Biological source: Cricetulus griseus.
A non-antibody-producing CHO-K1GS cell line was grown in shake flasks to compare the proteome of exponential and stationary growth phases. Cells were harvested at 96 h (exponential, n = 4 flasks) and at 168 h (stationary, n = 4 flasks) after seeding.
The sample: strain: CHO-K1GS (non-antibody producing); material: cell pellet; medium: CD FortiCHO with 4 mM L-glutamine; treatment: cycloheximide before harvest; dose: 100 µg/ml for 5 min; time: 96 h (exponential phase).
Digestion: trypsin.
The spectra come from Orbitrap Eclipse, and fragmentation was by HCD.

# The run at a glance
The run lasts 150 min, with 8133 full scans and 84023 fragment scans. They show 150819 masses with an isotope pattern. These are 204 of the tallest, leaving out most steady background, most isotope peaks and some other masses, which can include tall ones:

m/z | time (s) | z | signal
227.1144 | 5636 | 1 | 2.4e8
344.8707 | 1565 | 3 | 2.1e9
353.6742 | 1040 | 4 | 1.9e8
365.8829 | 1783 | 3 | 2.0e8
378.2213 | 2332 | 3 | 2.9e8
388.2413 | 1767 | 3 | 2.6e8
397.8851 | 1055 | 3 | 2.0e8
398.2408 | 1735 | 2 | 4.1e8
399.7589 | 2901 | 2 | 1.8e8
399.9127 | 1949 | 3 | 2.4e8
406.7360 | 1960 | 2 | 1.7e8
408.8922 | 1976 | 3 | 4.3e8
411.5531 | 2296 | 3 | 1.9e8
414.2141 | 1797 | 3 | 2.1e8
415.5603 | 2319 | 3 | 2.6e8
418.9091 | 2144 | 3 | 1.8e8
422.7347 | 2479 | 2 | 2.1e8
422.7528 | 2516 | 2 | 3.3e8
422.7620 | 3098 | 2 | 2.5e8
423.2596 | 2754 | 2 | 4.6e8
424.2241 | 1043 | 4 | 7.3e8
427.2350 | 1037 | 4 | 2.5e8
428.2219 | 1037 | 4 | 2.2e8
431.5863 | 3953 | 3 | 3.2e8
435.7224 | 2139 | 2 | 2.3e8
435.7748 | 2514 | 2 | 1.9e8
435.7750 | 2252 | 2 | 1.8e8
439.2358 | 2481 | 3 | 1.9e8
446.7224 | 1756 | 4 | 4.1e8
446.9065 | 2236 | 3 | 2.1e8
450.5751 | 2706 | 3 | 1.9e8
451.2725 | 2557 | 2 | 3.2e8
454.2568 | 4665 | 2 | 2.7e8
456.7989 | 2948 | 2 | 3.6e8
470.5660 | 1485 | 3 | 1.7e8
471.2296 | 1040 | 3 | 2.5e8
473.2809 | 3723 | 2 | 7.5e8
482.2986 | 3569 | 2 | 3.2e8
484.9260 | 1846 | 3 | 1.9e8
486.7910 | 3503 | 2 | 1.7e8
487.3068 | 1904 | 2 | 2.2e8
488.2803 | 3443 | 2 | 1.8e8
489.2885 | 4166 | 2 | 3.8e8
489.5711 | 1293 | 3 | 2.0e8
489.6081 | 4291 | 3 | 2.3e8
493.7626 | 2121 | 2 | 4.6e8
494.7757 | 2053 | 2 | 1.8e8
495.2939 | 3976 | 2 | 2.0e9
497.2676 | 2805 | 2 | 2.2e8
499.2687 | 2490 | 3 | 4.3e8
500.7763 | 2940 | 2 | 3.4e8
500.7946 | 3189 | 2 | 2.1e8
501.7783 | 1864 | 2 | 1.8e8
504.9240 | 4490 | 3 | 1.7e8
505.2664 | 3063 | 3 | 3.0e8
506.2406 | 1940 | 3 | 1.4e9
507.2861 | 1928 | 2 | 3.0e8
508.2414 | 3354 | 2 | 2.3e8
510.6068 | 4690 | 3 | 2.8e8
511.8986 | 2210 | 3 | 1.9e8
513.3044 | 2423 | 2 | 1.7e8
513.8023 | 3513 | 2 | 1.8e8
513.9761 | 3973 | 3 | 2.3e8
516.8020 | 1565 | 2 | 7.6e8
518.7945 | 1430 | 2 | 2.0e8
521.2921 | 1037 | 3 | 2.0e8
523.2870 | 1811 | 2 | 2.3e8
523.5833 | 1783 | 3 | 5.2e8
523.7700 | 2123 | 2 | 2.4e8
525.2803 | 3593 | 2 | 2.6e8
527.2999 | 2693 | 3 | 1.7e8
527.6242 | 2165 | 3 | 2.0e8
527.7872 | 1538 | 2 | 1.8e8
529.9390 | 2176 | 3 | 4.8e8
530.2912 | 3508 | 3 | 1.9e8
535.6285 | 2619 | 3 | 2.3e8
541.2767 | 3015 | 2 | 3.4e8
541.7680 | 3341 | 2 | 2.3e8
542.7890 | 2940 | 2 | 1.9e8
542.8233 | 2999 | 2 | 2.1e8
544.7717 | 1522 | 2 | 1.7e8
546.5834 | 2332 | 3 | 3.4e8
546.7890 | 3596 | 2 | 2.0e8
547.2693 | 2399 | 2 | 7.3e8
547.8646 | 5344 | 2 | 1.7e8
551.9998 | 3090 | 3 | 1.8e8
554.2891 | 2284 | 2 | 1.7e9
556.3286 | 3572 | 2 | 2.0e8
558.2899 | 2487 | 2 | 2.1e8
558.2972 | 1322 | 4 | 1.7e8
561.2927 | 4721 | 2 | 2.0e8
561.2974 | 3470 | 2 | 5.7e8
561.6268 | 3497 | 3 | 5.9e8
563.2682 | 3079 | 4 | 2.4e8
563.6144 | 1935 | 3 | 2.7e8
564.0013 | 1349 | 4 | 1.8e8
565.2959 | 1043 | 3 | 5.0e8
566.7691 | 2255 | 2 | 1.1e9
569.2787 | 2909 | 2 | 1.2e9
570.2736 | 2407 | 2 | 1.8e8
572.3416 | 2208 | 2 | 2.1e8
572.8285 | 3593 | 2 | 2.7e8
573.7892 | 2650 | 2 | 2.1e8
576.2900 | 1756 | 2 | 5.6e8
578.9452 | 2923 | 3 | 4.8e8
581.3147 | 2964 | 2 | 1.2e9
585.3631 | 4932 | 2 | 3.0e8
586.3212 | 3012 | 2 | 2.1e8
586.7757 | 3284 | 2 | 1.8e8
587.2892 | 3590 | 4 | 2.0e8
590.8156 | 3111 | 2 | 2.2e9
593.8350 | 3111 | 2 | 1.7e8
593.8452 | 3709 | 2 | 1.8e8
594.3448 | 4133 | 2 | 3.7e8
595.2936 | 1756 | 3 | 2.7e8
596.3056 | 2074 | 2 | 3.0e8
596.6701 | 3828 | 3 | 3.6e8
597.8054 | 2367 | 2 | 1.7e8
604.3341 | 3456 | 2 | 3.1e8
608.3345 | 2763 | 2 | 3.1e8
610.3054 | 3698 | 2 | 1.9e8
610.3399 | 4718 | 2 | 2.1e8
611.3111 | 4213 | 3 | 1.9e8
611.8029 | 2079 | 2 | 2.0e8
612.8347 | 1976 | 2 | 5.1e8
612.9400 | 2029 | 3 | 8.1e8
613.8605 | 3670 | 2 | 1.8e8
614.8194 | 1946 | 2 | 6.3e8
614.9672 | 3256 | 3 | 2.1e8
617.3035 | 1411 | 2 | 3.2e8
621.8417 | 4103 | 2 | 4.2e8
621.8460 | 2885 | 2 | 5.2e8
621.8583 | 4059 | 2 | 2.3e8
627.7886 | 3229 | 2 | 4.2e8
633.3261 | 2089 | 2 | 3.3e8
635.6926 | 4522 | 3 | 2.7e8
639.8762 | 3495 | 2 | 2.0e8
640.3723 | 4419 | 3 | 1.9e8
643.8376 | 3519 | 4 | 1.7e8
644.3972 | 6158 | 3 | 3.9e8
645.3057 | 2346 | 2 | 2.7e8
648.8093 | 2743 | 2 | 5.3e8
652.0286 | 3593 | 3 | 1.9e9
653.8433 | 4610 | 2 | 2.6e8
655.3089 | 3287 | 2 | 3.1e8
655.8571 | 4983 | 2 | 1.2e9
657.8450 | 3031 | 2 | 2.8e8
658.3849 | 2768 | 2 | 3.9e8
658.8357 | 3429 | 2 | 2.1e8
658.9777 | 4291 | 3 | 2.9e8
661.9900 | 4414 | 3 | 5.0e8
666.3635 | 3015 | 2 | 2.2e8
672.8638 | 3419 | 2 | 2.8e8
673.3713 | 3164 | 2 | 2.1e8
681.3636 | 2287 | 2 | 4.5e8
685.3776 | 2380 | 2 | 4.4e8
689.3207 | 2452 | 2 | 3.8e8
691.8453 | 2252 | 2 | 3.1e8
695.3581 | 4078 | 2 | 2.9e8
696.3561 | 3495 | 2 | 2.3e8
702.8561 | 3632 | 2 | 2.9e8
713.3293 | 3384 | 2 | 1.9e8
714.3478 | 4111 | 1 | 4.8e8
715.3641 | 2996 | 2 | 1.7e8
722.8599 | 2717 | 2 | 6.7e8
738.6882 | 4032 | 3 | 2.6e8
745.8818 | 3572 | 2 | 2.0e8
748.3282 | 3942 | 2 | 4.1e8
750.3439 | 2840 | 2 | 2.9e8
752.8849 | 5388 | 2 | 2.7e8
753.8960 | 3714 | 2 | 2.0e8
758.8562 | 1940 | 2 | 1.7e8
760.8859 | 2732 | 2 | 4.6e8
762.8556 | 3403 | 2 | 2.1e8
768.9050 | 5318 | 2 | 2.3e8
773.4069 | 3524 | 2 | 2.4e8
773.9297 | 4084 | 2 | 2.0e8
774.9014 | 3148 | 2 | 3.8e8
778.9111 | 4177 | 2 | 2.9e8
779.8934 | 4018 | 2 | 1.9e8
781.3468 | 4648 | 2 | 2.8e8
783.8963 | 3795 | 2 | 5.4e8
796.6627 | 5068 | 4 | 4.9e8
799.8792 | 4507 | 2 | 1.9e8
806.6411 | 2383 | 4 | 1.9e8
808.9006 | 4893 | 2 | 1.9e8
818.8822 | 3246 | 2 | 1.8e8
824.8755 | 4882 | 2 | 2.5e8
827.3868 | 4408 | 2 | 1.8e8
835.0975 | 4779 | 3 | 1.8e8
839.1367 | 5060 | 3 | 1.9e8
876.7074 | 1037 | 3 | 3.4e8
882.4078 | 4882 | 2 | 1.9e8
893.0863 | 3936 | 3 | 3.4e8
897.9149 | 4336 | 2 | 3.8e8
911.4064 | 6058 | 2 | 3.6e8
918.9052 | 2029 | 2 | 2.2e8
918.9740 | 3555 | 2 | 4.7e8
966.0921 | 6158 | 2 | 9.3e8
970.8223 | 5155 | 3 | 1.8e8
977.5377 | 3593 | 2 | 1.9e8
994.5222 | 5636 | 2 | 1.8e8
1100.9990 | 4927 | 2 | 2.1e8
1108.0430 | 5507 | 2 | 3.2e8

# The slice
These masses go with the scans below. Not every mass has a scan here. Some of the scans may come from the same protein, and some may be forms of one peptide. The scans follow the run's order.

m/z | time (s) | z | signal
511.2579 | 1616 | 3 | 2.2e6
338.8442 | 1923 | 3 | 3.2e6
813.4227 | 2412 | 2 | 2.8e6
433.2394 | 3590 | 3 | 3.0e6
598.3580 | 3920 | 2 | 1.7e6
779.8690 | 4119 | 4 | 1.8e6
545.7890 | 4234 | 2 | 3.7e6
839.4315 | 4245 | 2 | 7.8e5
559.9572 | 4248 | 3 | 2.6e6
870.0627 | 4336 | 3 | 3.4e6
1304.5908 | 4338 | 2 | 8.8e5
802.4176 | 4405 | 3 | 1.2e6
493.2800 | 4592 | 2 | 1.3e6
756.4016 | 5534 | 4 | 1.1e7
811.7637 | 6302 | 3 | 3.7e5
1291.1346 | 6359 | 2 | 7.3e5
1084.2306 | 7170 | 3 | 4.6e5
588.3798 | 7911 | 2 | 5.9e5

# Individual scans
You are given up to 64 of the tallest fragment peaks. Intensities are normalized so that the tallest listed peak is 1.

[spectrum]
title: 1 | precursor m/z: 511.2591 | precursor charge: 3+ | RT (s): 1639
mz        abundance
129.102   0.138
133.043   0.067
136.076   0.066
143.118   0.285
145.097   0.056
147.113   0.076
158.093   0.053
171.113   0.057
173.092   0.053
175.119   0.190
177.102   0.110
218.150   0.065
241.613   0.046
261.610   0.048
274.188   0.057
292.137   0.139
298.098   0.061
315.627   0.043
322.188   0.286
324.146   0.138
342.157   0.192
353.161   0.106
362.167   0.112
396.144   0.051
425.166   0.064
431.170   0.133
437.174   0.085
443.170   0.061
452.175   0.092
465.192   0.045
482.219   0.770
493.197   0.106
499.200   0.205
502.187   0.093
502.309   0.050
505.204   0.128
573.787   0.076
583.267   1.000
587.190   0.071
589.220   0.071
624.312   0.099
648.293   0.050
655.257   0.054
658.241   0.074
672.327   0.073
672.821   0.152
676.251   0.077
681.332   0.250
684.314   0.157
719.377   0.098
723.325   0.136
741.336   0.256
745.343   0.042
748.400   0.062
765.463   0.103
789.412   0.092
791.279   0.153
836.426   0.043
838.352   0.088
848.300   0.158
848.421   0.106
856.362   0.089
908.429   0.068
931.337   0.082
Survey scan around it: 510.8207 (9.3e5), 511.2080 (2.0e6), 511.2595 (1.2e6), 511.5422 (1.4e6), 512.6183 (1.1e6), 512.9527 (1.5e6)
Putative peptide: GLNTDELGQKEEAK - fairly confident
Labelled peaks: 147.113 is y1; 218.150 is y2; 789.412 is y7; 573.787 is y10++; 624.312 is y11++; 681.332 is y12++; 171.113 is b2; 129.102 is y1-H2O; 672.327 is y12-H2O++; 672.821 is y12-NH3++; 143.118 is a2
Probable co-eluting peptide: GFHC(cam)SSDGTTC(cam)FR/3 at m/z 511.21, with 175.119 is y1; 322.188 is y2; 342.157 is b3; 482.219 is y3; 502.187 is b4; 583.267 is y4; 589.220 is b5; 676.251 is b6; 684.314 is y5; 741.336 is y6; 791.279 is b7; 848.300 is b8; 856.362 is y7

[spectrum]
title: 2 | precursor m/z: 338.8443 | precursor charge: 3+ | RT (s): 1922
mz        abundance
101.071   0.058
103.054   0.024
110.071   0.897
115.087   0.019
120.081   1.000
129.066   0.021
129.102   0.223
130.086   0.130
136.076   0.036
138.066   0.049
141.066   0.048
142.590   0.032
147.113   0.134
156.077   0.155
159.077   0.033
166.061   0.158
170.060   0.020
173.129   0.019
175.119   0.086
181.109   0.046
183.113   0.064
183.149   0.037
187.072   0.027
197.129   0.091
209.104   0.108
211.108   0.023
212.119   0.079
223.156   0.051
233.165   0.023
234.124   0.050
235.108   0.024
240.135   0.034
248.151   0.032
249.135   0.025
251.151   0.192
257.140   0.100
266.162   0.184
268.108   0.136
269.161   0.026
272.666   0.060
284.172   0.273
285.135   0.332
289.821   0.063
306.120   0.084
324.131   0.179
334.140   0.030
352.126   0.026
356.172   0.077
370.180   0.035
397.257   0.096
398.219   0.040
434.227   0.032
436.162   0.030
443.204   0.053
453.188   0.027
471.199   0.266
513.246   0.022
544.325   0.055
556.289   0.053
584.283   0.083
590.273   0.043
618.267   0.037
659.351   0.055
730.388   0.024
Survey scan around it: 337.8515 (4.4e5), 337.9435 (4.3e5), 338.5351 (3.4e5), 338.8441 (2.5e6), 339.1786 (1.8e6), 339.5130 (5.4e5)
Putative peptide: FHADFLHK - confident
Labelled peaks: 147.113 is y1; 284.172 is y2; 142.590 is y2++; 397.257 is y3; 544.325 is y4; 272.666 is y4++; 659.351 is y5; 730.388 is y6; 434.227 is y7++; 289.821 is y7+++; 285.135 is b2; 356.172 is b3; 471.199 is b4; 618.267 is b5; 129.102 is y1-H2O; 130.086 is y1-NH3; 266.162 is y2-H2O; 453.188 is b4-H2O; 257.140 is a2; 443.204 is a4; 590.273 is a5; 159.077 is int AD-CO; 181.109 is int HA-CO; 187.072 is int AD; 209.104 is int HA; 223.156 is int LH-CO; 251.151 is int LH; 324.131 is int HAD; 334.140 is int ADF; 398.219 is int FLH; 513.246 is int DFLH; 110.071 is immonium H; 120.081 is immonium F

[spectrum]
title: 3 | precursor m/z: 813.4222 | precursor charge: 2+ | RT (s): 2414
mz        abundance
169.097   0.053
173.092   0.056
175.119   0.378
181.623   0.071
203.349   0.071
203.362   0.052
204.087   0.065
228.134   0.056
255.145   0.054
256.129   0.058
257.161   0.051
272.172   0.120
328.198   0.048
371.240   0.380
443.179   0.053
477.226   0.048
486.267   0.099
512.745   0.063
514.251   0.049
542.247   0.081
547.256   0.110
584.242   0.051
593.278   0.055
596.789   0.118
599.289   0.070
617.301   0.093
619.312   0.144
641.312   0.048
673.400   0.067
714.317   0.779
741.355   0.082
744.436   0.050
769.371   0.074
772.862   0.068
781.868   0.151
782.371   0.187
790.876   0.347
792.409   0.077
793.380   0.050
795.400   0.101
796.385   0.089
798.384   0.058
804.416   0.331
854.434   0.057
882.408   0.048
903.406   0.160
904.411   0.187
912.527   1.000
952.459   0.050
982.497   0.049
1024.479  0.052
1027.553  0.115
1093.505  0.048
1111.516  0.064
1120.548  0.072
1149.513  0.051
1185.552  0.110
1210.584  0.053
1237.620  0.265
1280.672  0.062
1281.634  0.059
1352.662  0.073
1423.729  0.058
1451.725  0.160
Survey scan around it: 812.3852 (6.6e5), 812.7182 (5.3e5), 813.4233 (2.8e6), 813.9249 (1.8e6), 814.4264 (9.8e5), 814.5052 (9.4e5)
Putative peptide: (ac)-ASQNRDPAAASVAAVR - confident
Labelled peaks: 175.119 is y1; 673.400 is y7; 744.436 is y8; 912.527 is y10; 1027.553 is y11; 599.289 is b5; 714.317 is b6; 882.408 is b8; 477.226 is b9++; 1024.479 is b10; 512.745 is b10++; 1111.516 is b11; 1210.584 is b12; 641.312 is b13++; 1352.662 is b14; 1451.725 is b15; 257.161 is y2-NH3; 328.198 is y3-NH3; 1280.672 is y13-NH3; 1093.505 is b11-H2O; 547.256 is b11-H2O++; 596.789 is b12-H2O++; 173.092 is a2; 1423.729 is a15; 804.416 is precursor-H2O++; 169.097 is int PA

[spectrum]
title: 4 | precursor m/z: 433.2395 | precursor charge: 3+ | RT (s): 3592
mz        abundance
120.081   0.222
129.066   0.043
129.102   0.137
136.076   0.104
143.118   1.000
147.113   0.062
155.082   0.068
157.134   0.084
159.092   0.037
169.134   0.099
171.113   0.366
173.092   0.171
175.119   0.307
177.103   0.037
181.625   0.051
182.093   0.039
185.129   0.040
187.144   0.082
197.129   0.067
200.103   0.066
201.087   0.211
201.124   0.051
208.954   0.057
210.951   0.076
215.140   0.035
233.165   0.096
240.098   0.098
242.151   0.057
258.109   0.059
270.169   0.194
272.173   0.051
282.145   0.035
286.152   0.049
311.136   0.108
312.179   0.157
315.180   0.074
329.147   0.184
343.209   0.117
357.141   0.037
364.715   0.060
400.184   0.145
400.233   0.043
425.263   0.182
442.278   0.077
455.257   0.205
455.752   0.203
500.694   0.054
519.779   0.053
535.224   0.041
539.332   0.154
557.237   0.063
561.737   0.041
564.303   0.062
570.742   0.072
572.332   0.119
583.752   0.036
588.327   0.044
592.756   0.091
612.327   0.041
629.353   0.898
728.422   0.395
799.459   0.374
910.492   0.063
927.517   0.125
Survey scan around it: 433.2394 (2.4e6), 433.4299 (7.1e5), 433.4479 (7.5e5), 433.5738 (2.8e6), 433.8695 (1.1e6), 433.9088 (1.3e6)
Putative peptide: GLAEQAVGFIHR - confident
Labelled peaks: 175.119 is y1; 312.179 is y2; 425.263 is y3; 572.332 is y4; 629.353 is y5; 315.180 is y5++; 728.422 is y6; 364.715 is y6++; 799.459 is y7; 400.233 is y7++; 927.517 is y8; 564.303 is y10++; 171.113 is b2; 242.151 is b3; 612.327 is y5-NH3; 910.492 is y8-NH3; 455.752 is y8-NH3++; 519.779 is y9-H2O++; 143.118 is a2; 157.134 is int LA-CO; 173.092 is int AE-CO; 185.129 is int LA; 200.103 is int QA; 201.087 is int AE; 240.098 is int EQ-H2O; 258.109 is int EQ; 311.136 is int AEQ-H2O; 329.147 is int AEQ; 400.184 is int AEQA; 120.081 is immonium F

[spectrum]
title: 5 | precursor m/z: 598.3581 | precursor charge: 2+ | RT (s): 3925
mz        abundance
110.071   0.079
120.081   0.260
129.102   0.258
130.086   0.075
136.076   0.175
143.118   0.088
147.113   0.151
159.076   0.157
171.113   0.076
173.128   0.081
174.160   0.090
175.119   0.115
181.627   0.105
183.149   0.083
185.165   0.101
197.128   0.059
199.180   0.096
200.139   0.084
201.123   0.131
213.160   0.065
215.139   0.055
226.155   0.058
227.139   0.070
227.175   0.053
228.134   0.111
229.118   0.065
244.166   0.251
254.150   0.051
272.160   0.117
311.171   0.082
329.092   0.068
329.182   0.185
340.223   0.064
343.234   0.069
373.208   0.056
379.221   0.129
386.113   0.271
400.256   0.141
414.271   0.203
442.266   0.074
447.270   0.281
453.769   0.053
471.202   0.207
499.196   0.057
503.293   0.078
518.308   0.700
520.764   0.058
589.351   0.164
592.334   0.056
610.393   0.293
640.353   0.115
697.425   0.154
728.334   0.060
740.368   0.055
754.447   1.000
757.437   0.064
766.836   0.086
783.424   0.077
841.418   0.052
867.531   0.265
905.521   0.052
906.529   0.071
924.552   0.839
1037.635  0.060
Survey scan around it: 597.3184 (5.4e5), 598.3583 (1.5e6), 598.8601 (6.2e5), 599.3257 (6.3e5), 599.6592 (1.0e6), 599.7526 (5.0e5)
Putative peptide: TGLGLGSPLGPVK - fairly confident
Labelled peaks: 147.113 is y1; 343.234 is y3; 400.256 is y4; 610.393 is y6; 697.425 is y7; 754.447 is y8; 867.531 is y9; 924.552 is y10; 1037.635 is y11; 159.076 is b2; 272.160 is b3; 329.182 is b4; 442.266 is b5; 129.102 is y1-H2O; 130.086 is y1-NH3; 453.769 is y10-H2O++; 254.150 is b3-H2O; 311.171 is b4-H2O; 244.166 is a3; 414.271 is a5; 589.351 is precursor-H2O++; 143.118 is int GL-CO; 171.113 is int GL; 197.128 is int PV; 228.134 is int GLG

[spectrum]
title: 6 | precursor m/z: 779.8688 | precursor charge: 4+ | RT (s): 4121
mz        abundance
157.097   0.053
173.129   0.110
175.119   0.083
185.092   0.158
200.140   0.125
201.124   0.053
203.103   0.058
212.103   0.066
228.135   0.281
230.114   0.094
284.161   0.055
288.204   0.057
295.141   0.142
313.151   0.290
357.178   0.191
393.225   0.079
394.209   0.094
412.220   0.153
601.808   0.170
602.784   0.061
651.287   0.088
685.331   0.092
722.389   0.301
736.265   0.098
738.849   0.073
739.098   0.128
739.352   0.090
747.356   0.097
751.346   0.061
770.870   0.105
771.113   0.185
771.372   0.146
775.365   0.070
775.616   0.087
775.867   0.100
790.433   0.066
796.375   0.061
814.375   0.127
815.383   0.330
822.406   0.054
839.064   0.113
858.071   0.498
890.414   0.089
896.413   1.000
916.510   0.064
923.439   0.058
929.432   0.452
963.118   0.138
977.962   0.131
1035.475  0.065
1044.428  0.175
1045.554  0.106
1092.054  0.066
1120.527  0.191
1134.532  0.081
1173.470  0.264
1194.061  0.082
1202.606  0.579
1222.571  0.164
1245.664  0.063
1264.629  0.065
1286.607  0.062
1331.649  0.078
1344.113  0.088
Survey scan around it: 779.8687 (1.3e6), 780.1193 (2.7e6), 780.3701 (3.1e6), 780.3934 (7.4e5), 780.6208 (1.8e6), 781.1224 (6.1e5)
Putative peptide: GATTVDGAGFGIDRPAELSKEDDEYEAFR - confident
Labelled peaks: 175.119 is y1; 393.225 is y3; 685.331 is y5; 814.375 is y6; 1044.428 is y8; 1173.470 is y9; 651.287 is y10++; 751.346 is y12++; 977.962 is y16++; 1035.475 is y17++; 1120.527 is y19++; 747.356 is y19+++; 1194.061 is y20++; 796.375 is y20+++; 1222.571 is y21++; 815.383 is y21+++; 839.064 is y22+++; 1286.607 is y23++; 858.071 is y23+++; 1344.113 is y24++; 896.413 is y24+++; 929.432 is y25+++; 963.118 is y26+++; 230.114 is b3; 212.103 is b3-H2O; 313.151 is b4-H2O; 412.220 is b5-H2O; 775.365 is precursor-H2O++++; 775.616 is precursor-NH3++++; 173.129 is int TV-CO; 185.092 is int TT-H2O; 201.124 is int TV; 203.103 is int TT; 775.867 is precursor-NH3++++ M+1

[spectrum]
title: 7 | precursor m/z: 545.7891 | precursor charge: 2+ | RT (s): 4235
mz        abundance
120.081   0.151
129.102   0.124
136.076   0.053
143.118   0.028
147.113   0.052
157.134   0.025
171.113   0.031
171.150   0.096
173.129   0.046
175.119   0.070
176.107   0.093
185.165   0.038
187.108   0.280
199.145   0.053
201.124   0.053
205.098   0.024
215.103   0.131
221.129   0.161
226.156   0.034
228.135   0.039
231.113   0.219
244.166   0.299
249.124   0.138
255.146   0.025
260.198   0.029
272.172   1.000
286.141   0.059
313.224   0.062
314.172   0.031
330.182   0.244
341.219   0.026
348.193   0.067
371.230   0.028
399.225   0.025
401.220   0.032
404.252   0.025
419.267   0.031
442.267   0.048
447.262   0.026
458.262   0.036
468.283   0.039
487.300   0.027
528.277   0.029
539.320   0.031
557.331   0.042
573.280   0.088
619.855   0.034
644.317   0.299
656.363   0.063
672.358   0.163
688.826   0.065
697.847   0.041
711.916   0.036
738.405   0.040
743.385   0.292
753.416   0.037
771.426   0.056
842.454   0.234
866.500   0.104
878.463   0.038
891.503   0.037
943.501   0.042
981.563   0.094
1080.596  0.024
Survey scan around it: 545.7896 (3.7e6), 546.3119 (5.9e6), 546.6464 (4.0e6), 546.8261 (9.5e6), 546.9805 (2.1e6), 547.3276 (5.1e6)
Putative peptide: FTVVAWDPR - confident
Labelled peaks: 175.119 is y1; 272.172 is y2; 573.280 is y4; 644.317 is y5; 743.385 is y6; 842.454 is y7; 943.501 is y8; 249.124 is b2; 348.193 is b3; 447.262 is b4; 255.146 is y2-NH3; 231.113 is b2-H2O; 330.182 is b3-H2O; 221.129 is a2; 419.267 is a4; 143.118 is int VA-CO; 171.113 is int VA; 171.150 is int VV-CO; 173.129 is int TV-CO; 199.145 is int VV; 201.124 is int TV; 371.230 is int TVVA; 120.081 is immonium F
Probable co-eluting peptide: DVAIKEPLVDVVDPK/3 at m/z 546.31, with 147.113 is y1; 215.103 is b2; 244.166 is y2; 286.141 is b3; 399.225 is b4; 458.262 is y4; 557.331 is y5; 656.363 is b6; 672.358 is y6; 753.416 is b7; 771.426 is y7; 866.500 is b8; 981.563 is y9; 1080.596 is b10

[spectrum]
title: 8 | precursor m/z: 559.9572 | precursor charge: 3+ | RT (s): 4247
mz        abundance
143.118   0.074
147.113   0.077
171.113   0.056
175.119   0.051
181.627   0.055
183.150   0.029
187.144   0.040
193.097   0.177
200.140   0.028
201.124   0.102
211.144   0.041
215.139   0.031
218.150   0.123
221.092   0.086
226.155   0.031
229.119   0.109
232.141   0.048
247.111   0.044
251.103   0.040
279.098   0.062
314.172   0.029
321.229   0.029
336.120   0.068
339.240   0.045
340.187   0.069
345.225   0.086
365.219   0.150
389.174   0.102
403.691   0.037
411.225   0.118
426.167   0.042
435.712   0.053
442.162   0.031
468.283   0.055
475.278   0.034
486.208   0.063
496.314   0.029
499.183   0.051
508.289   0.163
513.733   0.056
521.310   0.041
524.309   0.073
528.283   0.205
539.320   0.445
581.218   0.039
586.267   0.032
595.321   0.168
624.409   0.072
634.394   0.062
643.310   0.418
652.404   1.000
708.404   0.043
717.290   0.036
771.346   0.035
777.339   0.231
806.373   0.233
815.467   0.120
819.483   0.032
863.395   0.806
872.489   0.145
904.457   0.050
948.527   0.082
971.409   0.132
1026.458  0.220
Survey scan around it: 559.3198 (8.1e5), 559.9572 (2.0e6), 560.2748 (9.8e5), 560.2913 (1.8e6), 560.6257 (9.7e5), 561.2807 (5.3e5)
Putative peptide: KPLEALYGYDYFAK - confident
Labelled peaks: 147.113 is y1; 218.150 is y2; 365.219 is y3; 528.283 is y4; 643.310 is y5; 806.373 is y6; 403.691 is y6++; 863.395 is y7; 1026.458 is y8; 513.733 is y8++; 226.155 is b2; 339.240 is b3; 468.283 is b4; 539.320 is b5; 652.404 is b6; 815.467 is b7; 872.489 is b8; 200.140 is y2-H2O; 201.124 is y2-NH3; 321.229 is b3-H2O; 521.310 is b5-H2O; 634.394 is b6-H2O; 624.409 is a6; 183.150 is int PL-CO; 193.097 is int YG-CO; 211.144 is int PL; 221.092 is int YG; 251.103 is int YD-CO; 279.098 is int YD; 314.172 is int LEA; 336.120 is int GYD; 340.187 is int PLE; 411.225 is int PLEA; 426.167 is int DYF; 442.162 is int YDY; 499.183 is int YGYD; 524.309 is int PLEAL

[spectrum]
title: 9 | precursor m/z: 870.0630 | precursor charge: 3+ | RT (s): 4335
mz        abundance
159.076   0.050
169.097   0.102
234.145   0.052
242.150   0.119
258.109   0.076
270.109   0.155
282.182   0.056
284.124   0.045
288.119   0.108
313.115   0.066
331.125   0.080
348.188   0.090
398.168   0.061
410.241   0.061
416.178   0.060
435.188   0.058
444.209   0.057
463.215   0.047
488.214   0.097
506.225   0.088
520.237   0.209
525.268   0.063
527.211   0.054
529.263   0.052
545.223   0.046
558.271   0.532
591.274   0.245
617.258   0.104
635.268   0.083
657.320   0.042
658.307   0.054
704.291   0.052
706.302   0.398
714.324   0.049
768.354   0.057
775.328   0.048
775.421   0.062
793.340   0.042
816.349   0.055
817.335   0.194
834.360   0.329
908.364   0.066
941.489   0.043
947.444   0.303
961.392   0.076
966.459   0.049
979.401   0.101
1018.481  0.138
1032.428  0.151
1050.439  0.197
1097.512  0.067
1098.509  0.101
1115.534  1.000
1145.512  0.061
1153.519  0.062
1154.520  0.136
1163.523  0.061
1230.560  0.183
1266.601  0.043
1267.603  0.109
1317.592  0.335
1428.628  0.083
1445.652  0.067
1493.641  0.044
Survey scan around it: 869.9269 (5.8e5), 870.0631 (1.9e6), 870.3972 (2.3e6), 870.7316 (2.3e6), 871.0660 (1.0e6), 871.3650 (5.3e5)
Putative peptide: GTEFAESADAALQSDPALQDAGDNSK - confident
Labelled peaks: 234.145 is y2; 348.188 is y3; 463.215 is y4; 520.237 is y5; 591.274 is y6; 706.302 is y7; 834.360 is y8; 947.444 is y9; 1018.481 is y10; 1115.534 is y11; 558.271 is y11++; 1230.560 is y12; 1317.592 is y13; 1445.652 is y14; 159.076 is b2; 288.119 is b3; 435.188 is b4; 506.225 is b5; 635.268 is b6; 793.340 is b8; 908.364 is b9; 979.401 is b10; 1050.439 is b11; 1163.523 is b12; 1493.641 is b15; 816.349 is y8-H2O; 817.335 is y8-NH3; 1098.509 is y11-NH3; 1428.628 is y14-NH3; 714.324 is y14-H2O++; 270.109 is b3-H2O; 488.214 is b5-H2O; 617.258 is b6-H2O; 704.291 is b7-H2O; 775.328 is b8-H2O; 961.392 is b10-H2O; 1032.428 is b11-H2O; 1145.512 is b12-H2O; 169.097 is int PA; 242.150 is int LQ; 258.109 is int ADA; 282.182 is int PAL; 284.124 is int DPA; 313.115 is int QSD-H2O; 331.125 is int QSD; 410.241 is int PALQ; 444.209 is int LQSD; 525.268 is int PALQD

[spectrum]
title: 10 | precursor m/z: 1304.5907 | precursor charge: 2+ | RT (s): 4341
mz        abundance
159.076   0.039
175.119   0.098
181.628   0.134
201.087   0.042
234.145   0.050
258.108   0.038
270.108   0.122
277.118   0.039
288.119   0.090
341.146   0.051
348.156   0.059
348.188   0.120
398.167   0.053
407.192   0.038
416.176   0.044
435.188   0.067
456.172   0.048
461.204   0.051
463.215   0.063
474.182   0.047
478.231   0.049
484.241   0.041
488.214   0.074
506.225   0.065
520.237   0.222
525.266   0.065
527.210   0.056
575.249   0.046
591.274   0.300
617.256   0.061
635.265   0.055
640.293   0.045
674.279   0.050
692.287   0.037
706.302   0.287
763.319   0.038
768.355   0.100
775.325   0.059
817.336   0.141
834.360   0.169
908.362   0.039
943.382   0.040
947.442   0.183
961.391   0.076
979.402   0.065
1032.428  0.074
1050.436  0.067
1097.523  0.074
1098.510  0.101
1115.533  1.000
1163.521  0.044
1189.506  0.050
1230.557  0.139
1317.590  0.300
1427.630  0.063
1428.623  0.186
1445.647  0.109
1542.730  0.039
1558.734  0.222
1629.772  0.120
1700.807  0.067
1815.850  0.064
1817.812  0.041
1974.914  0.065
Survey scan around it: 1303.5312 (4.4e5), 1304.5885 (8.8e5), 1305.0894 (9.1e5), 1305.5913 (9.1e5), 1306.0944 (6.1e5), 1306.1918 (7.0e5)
The same neutral mass as scan 9, at another charge and at about the same time. Shared peaks include that scan's y6, y7, y8, y9, y11, y12, y13 and y14.
Putative peptide: GTEFAESADAALQSDPALQDAGDNSK - confident
Labelled peaks: 234.145 is y2; 348.188 is y3; 463.215 is y4; 520.237 is y5; 591.274 is y6; 706.302 is y7; 834.360 is y8; 947.442 is y9; 1115.533 is y11; 1230.557 is y12; 1317.590 is y13; 1445.647 is y14; 1558.734 is y15; 1629.772 is y16; 1700.807 is y17; 1815.850 is y18; 159.076 is b2; 288.119 is b3; 435.188 is b4; 506.225 is b5; 635.265 is b6; 908.362 is b9; 979.402 is b10; 1050.436 is b11; 1163.521 is b12; 817.336 is y8-NH3; 1097.523 is y11-H2O; 1098.510 is y11-NH3; 1427.630 is y14-H2O; 1428.623 is y14-NH3; 270.108 is b3-H2O; 488.214 is b5-H2O; 617.256 is b6-H2O; 775.325 is b8-H2O; 961.391 is b10-H2O; 1032.428 is b11-H2O; 407.192 is a4; 478.231 is a5; 201.087 is int AE; 258.108 is int ADA; 277.118 is int EF; 348.156 is int EFA; 525.266 is int PALQD

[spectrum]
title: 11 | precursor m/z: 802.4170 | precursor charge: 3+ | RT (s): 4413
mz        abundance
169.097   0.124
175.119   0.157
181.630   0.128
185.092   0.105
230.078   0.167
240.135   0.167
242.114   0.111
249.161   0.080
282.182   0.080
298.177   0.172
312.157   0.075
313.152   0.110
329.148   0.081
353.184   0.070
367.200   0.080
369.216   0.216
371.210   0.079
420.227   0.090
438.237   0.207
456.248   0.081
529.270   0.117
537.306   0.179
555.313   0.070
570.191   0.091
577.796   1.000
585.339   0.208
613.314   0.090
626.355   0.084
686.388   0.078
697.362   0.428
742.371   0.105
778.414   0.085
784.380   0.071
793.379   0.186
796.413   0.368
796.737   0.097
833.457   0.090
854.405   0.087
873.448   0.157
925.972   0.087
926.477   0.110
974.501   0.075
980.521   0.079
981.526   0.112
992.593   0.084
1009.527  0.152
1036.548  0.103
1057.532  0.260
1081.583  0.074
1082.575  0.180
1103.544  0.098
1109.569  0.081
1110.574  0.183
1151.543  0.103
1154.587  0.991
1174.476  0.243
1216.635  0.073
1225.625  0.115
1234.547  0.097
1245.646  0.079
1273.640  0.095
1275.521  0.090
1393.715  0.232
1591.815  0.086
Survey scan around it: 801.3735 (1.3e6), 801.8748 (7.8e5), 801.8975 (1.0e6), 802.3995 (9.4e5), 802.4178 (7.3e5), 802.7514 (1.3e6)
Putative peptide: SPLASVASTPTPAAPPAFHGMLER - confident
Labelled peaks: 175.119 is y1; 742.371 is y6; 1057.532 is y9; 529.270 is y9++; 1154.587 is y10; 577.796 is y10++; 1225.625 is y11; 613.314 is y11++; 1393.715 is y13; 697.362 is y13++; 1591.815 is y15; 796.413 is y15++; 925.972 is y18++; 185.092 is b2; 298.177 is b3; 369.216 is b4; 456.248 is b5; 555.313 is b6; 626.355 is b7; 438.237 is b5-H2O; 537.306 is b6-H2O; 796.737 is precursor-NH3+++; 169.097 is int PA; 240.135 is int PAA; 282.182 is int PLA; 367.200 is int PTPA; 926.477 is y18++ M+1

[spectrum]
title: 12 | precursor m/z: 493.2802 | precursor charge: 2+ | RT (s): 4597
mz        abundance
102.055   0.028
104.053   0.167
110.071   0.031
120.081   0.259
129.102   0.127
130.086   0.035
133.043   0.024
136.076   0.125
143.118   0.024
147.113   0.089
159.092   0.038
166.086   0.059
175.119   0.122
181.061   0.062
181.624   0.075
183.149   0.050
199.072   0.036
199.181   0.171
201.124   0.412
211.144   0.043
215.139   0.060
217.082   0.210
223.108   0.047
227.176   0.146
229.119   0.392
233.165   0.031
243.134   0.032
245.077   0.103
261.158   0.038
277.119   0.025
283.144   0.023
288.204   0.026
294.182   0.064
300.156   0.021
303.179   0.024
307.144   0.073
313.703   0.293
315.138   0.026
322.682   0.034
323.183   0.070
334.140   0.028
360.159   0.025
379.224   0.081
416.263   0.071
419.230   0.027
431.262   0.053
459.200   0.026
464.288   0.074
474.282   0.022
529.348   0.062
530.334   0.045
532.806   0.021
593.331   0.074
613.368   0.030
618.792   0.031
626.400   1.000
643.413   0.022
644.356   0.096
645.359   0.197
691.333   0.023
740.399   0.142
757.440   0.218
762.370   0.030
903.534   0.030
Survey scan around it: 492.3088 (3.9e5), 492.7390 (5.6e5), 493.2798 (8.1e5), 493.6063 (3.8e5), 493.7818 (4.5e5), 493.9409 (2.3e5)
Putative peptide: DLMPLLQR - confident
Labelled peaks: 175.119 is y1; 303.179 is y2; 416.263 is y3; 529.348 is y4; 626.400 is y5; 313.703 is y5++; 757.440 is y6; 379.224 is y6++; 229.119 is b2; 360.159 is b3; 201.124 is a2; 183.149 is int PL-CO; 199.181 is int LL-CO; 211.144 is int PL; 227.176 is int LL; 104.053 is immonium M

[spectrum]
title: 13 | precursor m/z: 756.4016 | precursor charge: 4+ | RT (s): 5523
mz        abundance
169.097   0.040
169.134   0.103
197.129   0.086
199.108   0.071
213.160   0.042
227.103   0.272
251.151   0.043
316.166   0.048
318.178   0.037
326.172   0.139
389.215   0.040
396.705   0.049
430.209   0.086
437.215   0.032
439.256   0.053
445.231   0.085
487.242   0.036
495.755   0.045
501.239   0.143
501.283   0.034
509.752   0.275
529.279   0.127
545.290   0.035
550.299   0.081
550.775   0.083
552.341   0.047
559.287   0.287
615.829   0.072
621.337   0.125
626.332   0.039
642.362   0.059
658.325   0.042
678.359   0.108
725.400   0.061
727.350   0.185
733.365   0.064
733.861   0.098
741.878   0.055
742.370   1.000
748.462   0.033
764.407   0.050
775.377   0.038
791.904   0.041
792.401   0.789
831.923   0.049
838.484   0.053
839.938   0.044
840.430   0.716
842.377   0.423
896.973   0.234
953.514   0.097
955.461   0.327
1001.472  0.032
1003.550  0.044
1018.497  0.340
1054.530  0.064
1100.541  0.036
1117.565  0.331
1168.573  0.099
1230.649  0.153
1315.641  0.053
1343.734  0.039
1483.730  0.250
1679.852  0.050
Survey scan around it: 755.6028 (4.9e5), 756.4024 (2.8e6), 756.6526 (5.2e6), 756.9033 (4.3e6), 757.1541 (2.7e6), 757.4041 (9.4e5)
Putative peptide: unassigned

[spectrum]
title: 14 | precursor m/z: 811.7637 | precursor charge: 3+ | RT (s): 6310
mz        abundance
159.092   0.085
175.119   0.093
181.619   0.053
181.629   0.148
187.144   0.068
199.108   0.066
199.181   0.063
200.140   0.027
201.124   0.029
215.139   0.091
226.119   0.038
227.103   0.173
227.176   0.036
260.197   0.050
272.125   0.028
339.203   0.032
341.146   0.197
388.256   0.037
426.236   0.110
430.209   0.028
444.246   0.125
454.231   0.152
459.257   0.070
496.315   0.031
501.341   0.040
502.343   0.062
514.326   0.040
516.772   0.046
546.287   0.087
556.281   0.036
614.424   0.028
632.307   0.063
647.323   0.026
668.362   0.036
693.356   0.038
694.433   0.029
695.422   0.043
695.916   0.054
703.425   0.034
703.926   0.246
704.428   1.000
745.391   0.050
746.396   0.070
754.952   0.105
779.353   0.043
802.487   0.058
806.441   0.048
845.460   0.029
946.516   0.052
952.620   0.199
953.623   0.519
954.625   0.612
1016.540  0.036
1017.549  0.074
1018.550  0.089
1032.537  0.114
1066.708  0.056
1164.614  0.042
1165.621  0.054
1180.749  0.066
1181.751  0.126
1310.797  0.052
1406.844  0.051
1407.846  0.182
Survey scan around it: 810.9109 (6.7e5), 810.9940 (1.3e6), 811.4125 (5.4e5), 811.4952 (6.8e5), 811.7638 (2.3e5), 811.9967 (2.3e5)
Putative peptide: LLSSLLLTMSNNNPELFSPSQK - fairly confident
Labelled peaks: 459.257 is y4; 546.287 is y5; 693.356 is y6; 806.441 is y7; 1032.537 is y9; 516.772 is y9++; 227.176 is b2; 514.326 is b5; 496.315 is b5-H2O; 199.181 is a2
Probable co-eluting peptide: ITPENLPQILLQLK/2 at m/z 810.49, with 215.139 is b2; 260.197 is y2; 388.256 is y3; 501.341 is y4; 614.424 is y5; 668.362 is b6; 952.620 is y8

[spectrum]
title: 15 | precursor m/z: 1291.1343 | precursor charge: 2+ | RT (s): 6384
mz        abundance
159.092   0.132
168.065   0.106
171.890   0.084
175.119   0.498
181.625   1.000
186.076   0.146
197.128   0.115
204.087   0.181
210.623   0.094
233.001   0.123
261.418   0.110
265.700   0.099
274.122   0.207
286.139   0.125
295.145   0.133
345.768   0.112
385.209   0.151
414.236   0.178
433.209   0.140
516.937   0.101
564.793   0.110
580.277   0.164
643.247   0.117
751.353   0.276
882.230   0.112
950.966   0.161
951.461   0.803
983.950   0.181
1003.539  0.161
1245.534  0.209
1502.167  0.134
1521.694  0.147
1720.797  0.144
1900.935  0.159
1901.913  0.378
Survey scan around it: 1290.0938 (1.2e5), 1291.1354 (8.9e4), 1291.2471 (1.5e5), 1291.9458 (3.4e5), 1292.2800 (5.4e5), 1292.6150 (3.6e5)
Putative peptide: unidentified

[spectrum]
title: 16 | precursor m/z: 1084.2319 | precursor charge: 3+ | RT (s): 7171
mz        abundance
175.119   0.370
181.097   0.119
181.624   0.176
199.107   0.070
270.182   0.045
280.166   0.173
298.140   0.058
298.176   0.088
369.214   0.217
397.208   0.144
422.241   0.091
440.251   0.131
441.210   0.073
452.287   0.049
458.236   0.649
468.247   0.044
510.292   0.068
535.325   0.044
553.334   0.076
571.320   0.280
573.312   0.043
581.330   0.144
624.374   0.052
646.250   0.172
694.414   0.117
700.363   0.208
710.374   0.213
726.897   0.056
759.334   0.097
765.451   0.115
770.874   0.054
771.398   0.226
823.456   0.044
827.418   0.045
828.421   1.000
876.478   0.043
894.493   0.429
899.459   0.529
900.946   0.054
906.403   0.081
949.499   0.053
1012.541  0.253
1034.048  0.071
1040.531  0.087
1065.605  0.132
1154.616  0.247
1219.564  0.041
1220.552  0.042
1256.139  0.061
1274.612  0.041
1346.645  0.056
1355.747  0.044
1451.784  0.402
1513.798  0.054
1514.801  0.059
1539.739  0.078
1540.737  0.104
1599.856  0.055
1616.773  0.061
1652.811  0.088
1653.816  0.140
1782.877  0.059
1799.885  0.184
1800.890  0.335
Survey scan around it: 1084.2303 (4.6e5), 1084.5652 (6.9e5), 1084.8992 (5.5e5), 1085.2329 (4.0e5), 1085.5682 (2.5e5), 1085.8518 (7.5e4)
Putative peptide: LAPGLEIAEPTSNMDLFPTVAALAGAELPADR - confident
Labelled peaks: 175.119 is y1; 181.097 is y3++; 458.236 is y4; 571.320 is y5; 700.363 is y6; 771.398 is y7; 828.421 is y8; 899.459 is y9; 1012.541 is y10; 1154.616 is y12; 1451.784 is y15; 452.287 is b5; 581.330 is b6; 694.414 is b7; 765.451 is b8; 894.493 is b9; 1539.739 is b15; 1652.811 is b16; 1799.885 is b17; 441.210 is y4-NH3; 876.478 is b9-H2O; 1782.877 is b17-NH3; 553.334 is a6; 199.107 is int PT; 280.166 is int PTV-H2O; 298.140 is int AEP; 298.176 is int PTV; 369.214 is int PTVA; 397.208 is int PGLE; 440.251 is int PTVAA; 510.292 is int PGLEI; 646.250 is int PTSNMD; 1540.737 is b15 M+1; 1653.816 is b16 M+1; 1800.890 is b17 M+1

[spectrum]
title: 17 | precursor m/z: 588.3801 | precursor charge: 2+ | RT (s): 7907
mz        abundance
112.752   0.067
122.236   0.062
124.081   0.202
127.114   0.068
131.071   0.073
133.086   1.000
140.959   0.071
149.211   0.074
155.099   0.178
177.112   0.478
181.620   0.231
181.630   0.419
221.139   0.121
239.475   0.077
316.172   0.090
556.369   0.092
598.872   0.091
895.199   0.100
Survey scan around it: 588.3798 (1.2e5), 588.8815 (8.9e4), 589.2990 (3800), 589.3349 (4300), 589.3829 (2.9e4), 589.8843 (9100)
Putative peptide: KQLLHRRPK - tentative
Labelled peaks: 556.369 is y4

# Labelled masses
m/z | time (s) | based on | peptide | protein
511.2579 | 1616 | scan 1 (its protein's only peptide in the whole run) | GLNTDELGQKEEAK | Spartin (A0A061IPX9) (rests on one peptide)
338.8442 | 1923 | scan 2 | FHADFLHK | Bphl
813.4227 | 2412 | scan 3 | (ac)-ASQNRDPAAASVAAVR | Ubiquitin-conjugating enzyme E2 C (G3HLU1)
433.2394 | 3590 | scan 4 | GLAEQAVGFIHR | Steryl-sulfatase (A0A9J7K1Z7)
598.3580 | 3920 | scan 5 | TGLGLGSPLGPVK | Sugp1
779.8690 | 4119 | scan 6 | GATTVDGAGFGIDRPAELSKEDDEYEAFR | Sugp1
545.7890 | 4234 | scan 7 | FTVVAWDPR | Bphl
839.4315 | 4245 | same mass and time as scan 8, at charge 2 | KPLEALYGYDYFAK | Bphl
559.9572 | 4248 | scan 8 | KPLEALYGYDYFAK | Bphl
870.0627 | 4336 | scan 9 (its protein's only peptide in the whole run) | GTEFAESADAALQSDPALQDAGDNSK | Gypc (rests on one peptide)
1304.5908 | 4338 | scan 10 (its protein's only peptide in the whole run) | GTEFAESADAALQSDPALQDAGDNSK | Gypc (rests on one peptide)
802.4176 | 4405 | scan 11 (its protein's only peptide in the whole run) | SPLASVASTPTPAAPPAFHGMLER | Setdb1 (rests on one peptide)
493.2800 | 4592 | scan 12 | DLMPLLQR | Steryl-sulfatase (A0A9J7K1Z7)
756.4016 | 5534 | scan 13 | no label | -
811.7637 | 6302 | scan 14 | LLSSLLLTMSNNNPELFSPSQK | Anapc7
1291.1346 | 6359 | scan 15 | no label | -
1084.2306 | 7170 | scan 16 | LAPGLEIAEPTSNMDLFPTVAALAGAELPADR | Steryl-sulfatase (A0A9J7K1Z7)
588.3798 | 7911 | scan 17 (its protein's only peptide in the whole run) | KQLLHRRPK (uncertain) | Zfp28, if the peptide is right (rests on one peptide)

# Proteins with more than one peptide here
- Scans 2, 7 and 8: 3 peptides of Biphenyl hydrolase like (Bphl, G3IEG5). These scans cover residues 89-97, 191-204 and 250-257 of its 291 residues.
- Scans 4, 12 and 16: 3 peptides of Steryl-sulfatase (LOC113838854, A0A9J7K1Z7). These scans cover residues 331-342, 456-487 and 493-500 of its 647 residues.
- Scans 5 and 6: 2 peptides of SURP and G-patch domain-containing protein 1 (Sugp1, A0A8C2MSA0). These scans cover residues 128-140 and 595-623 of its 645 residues.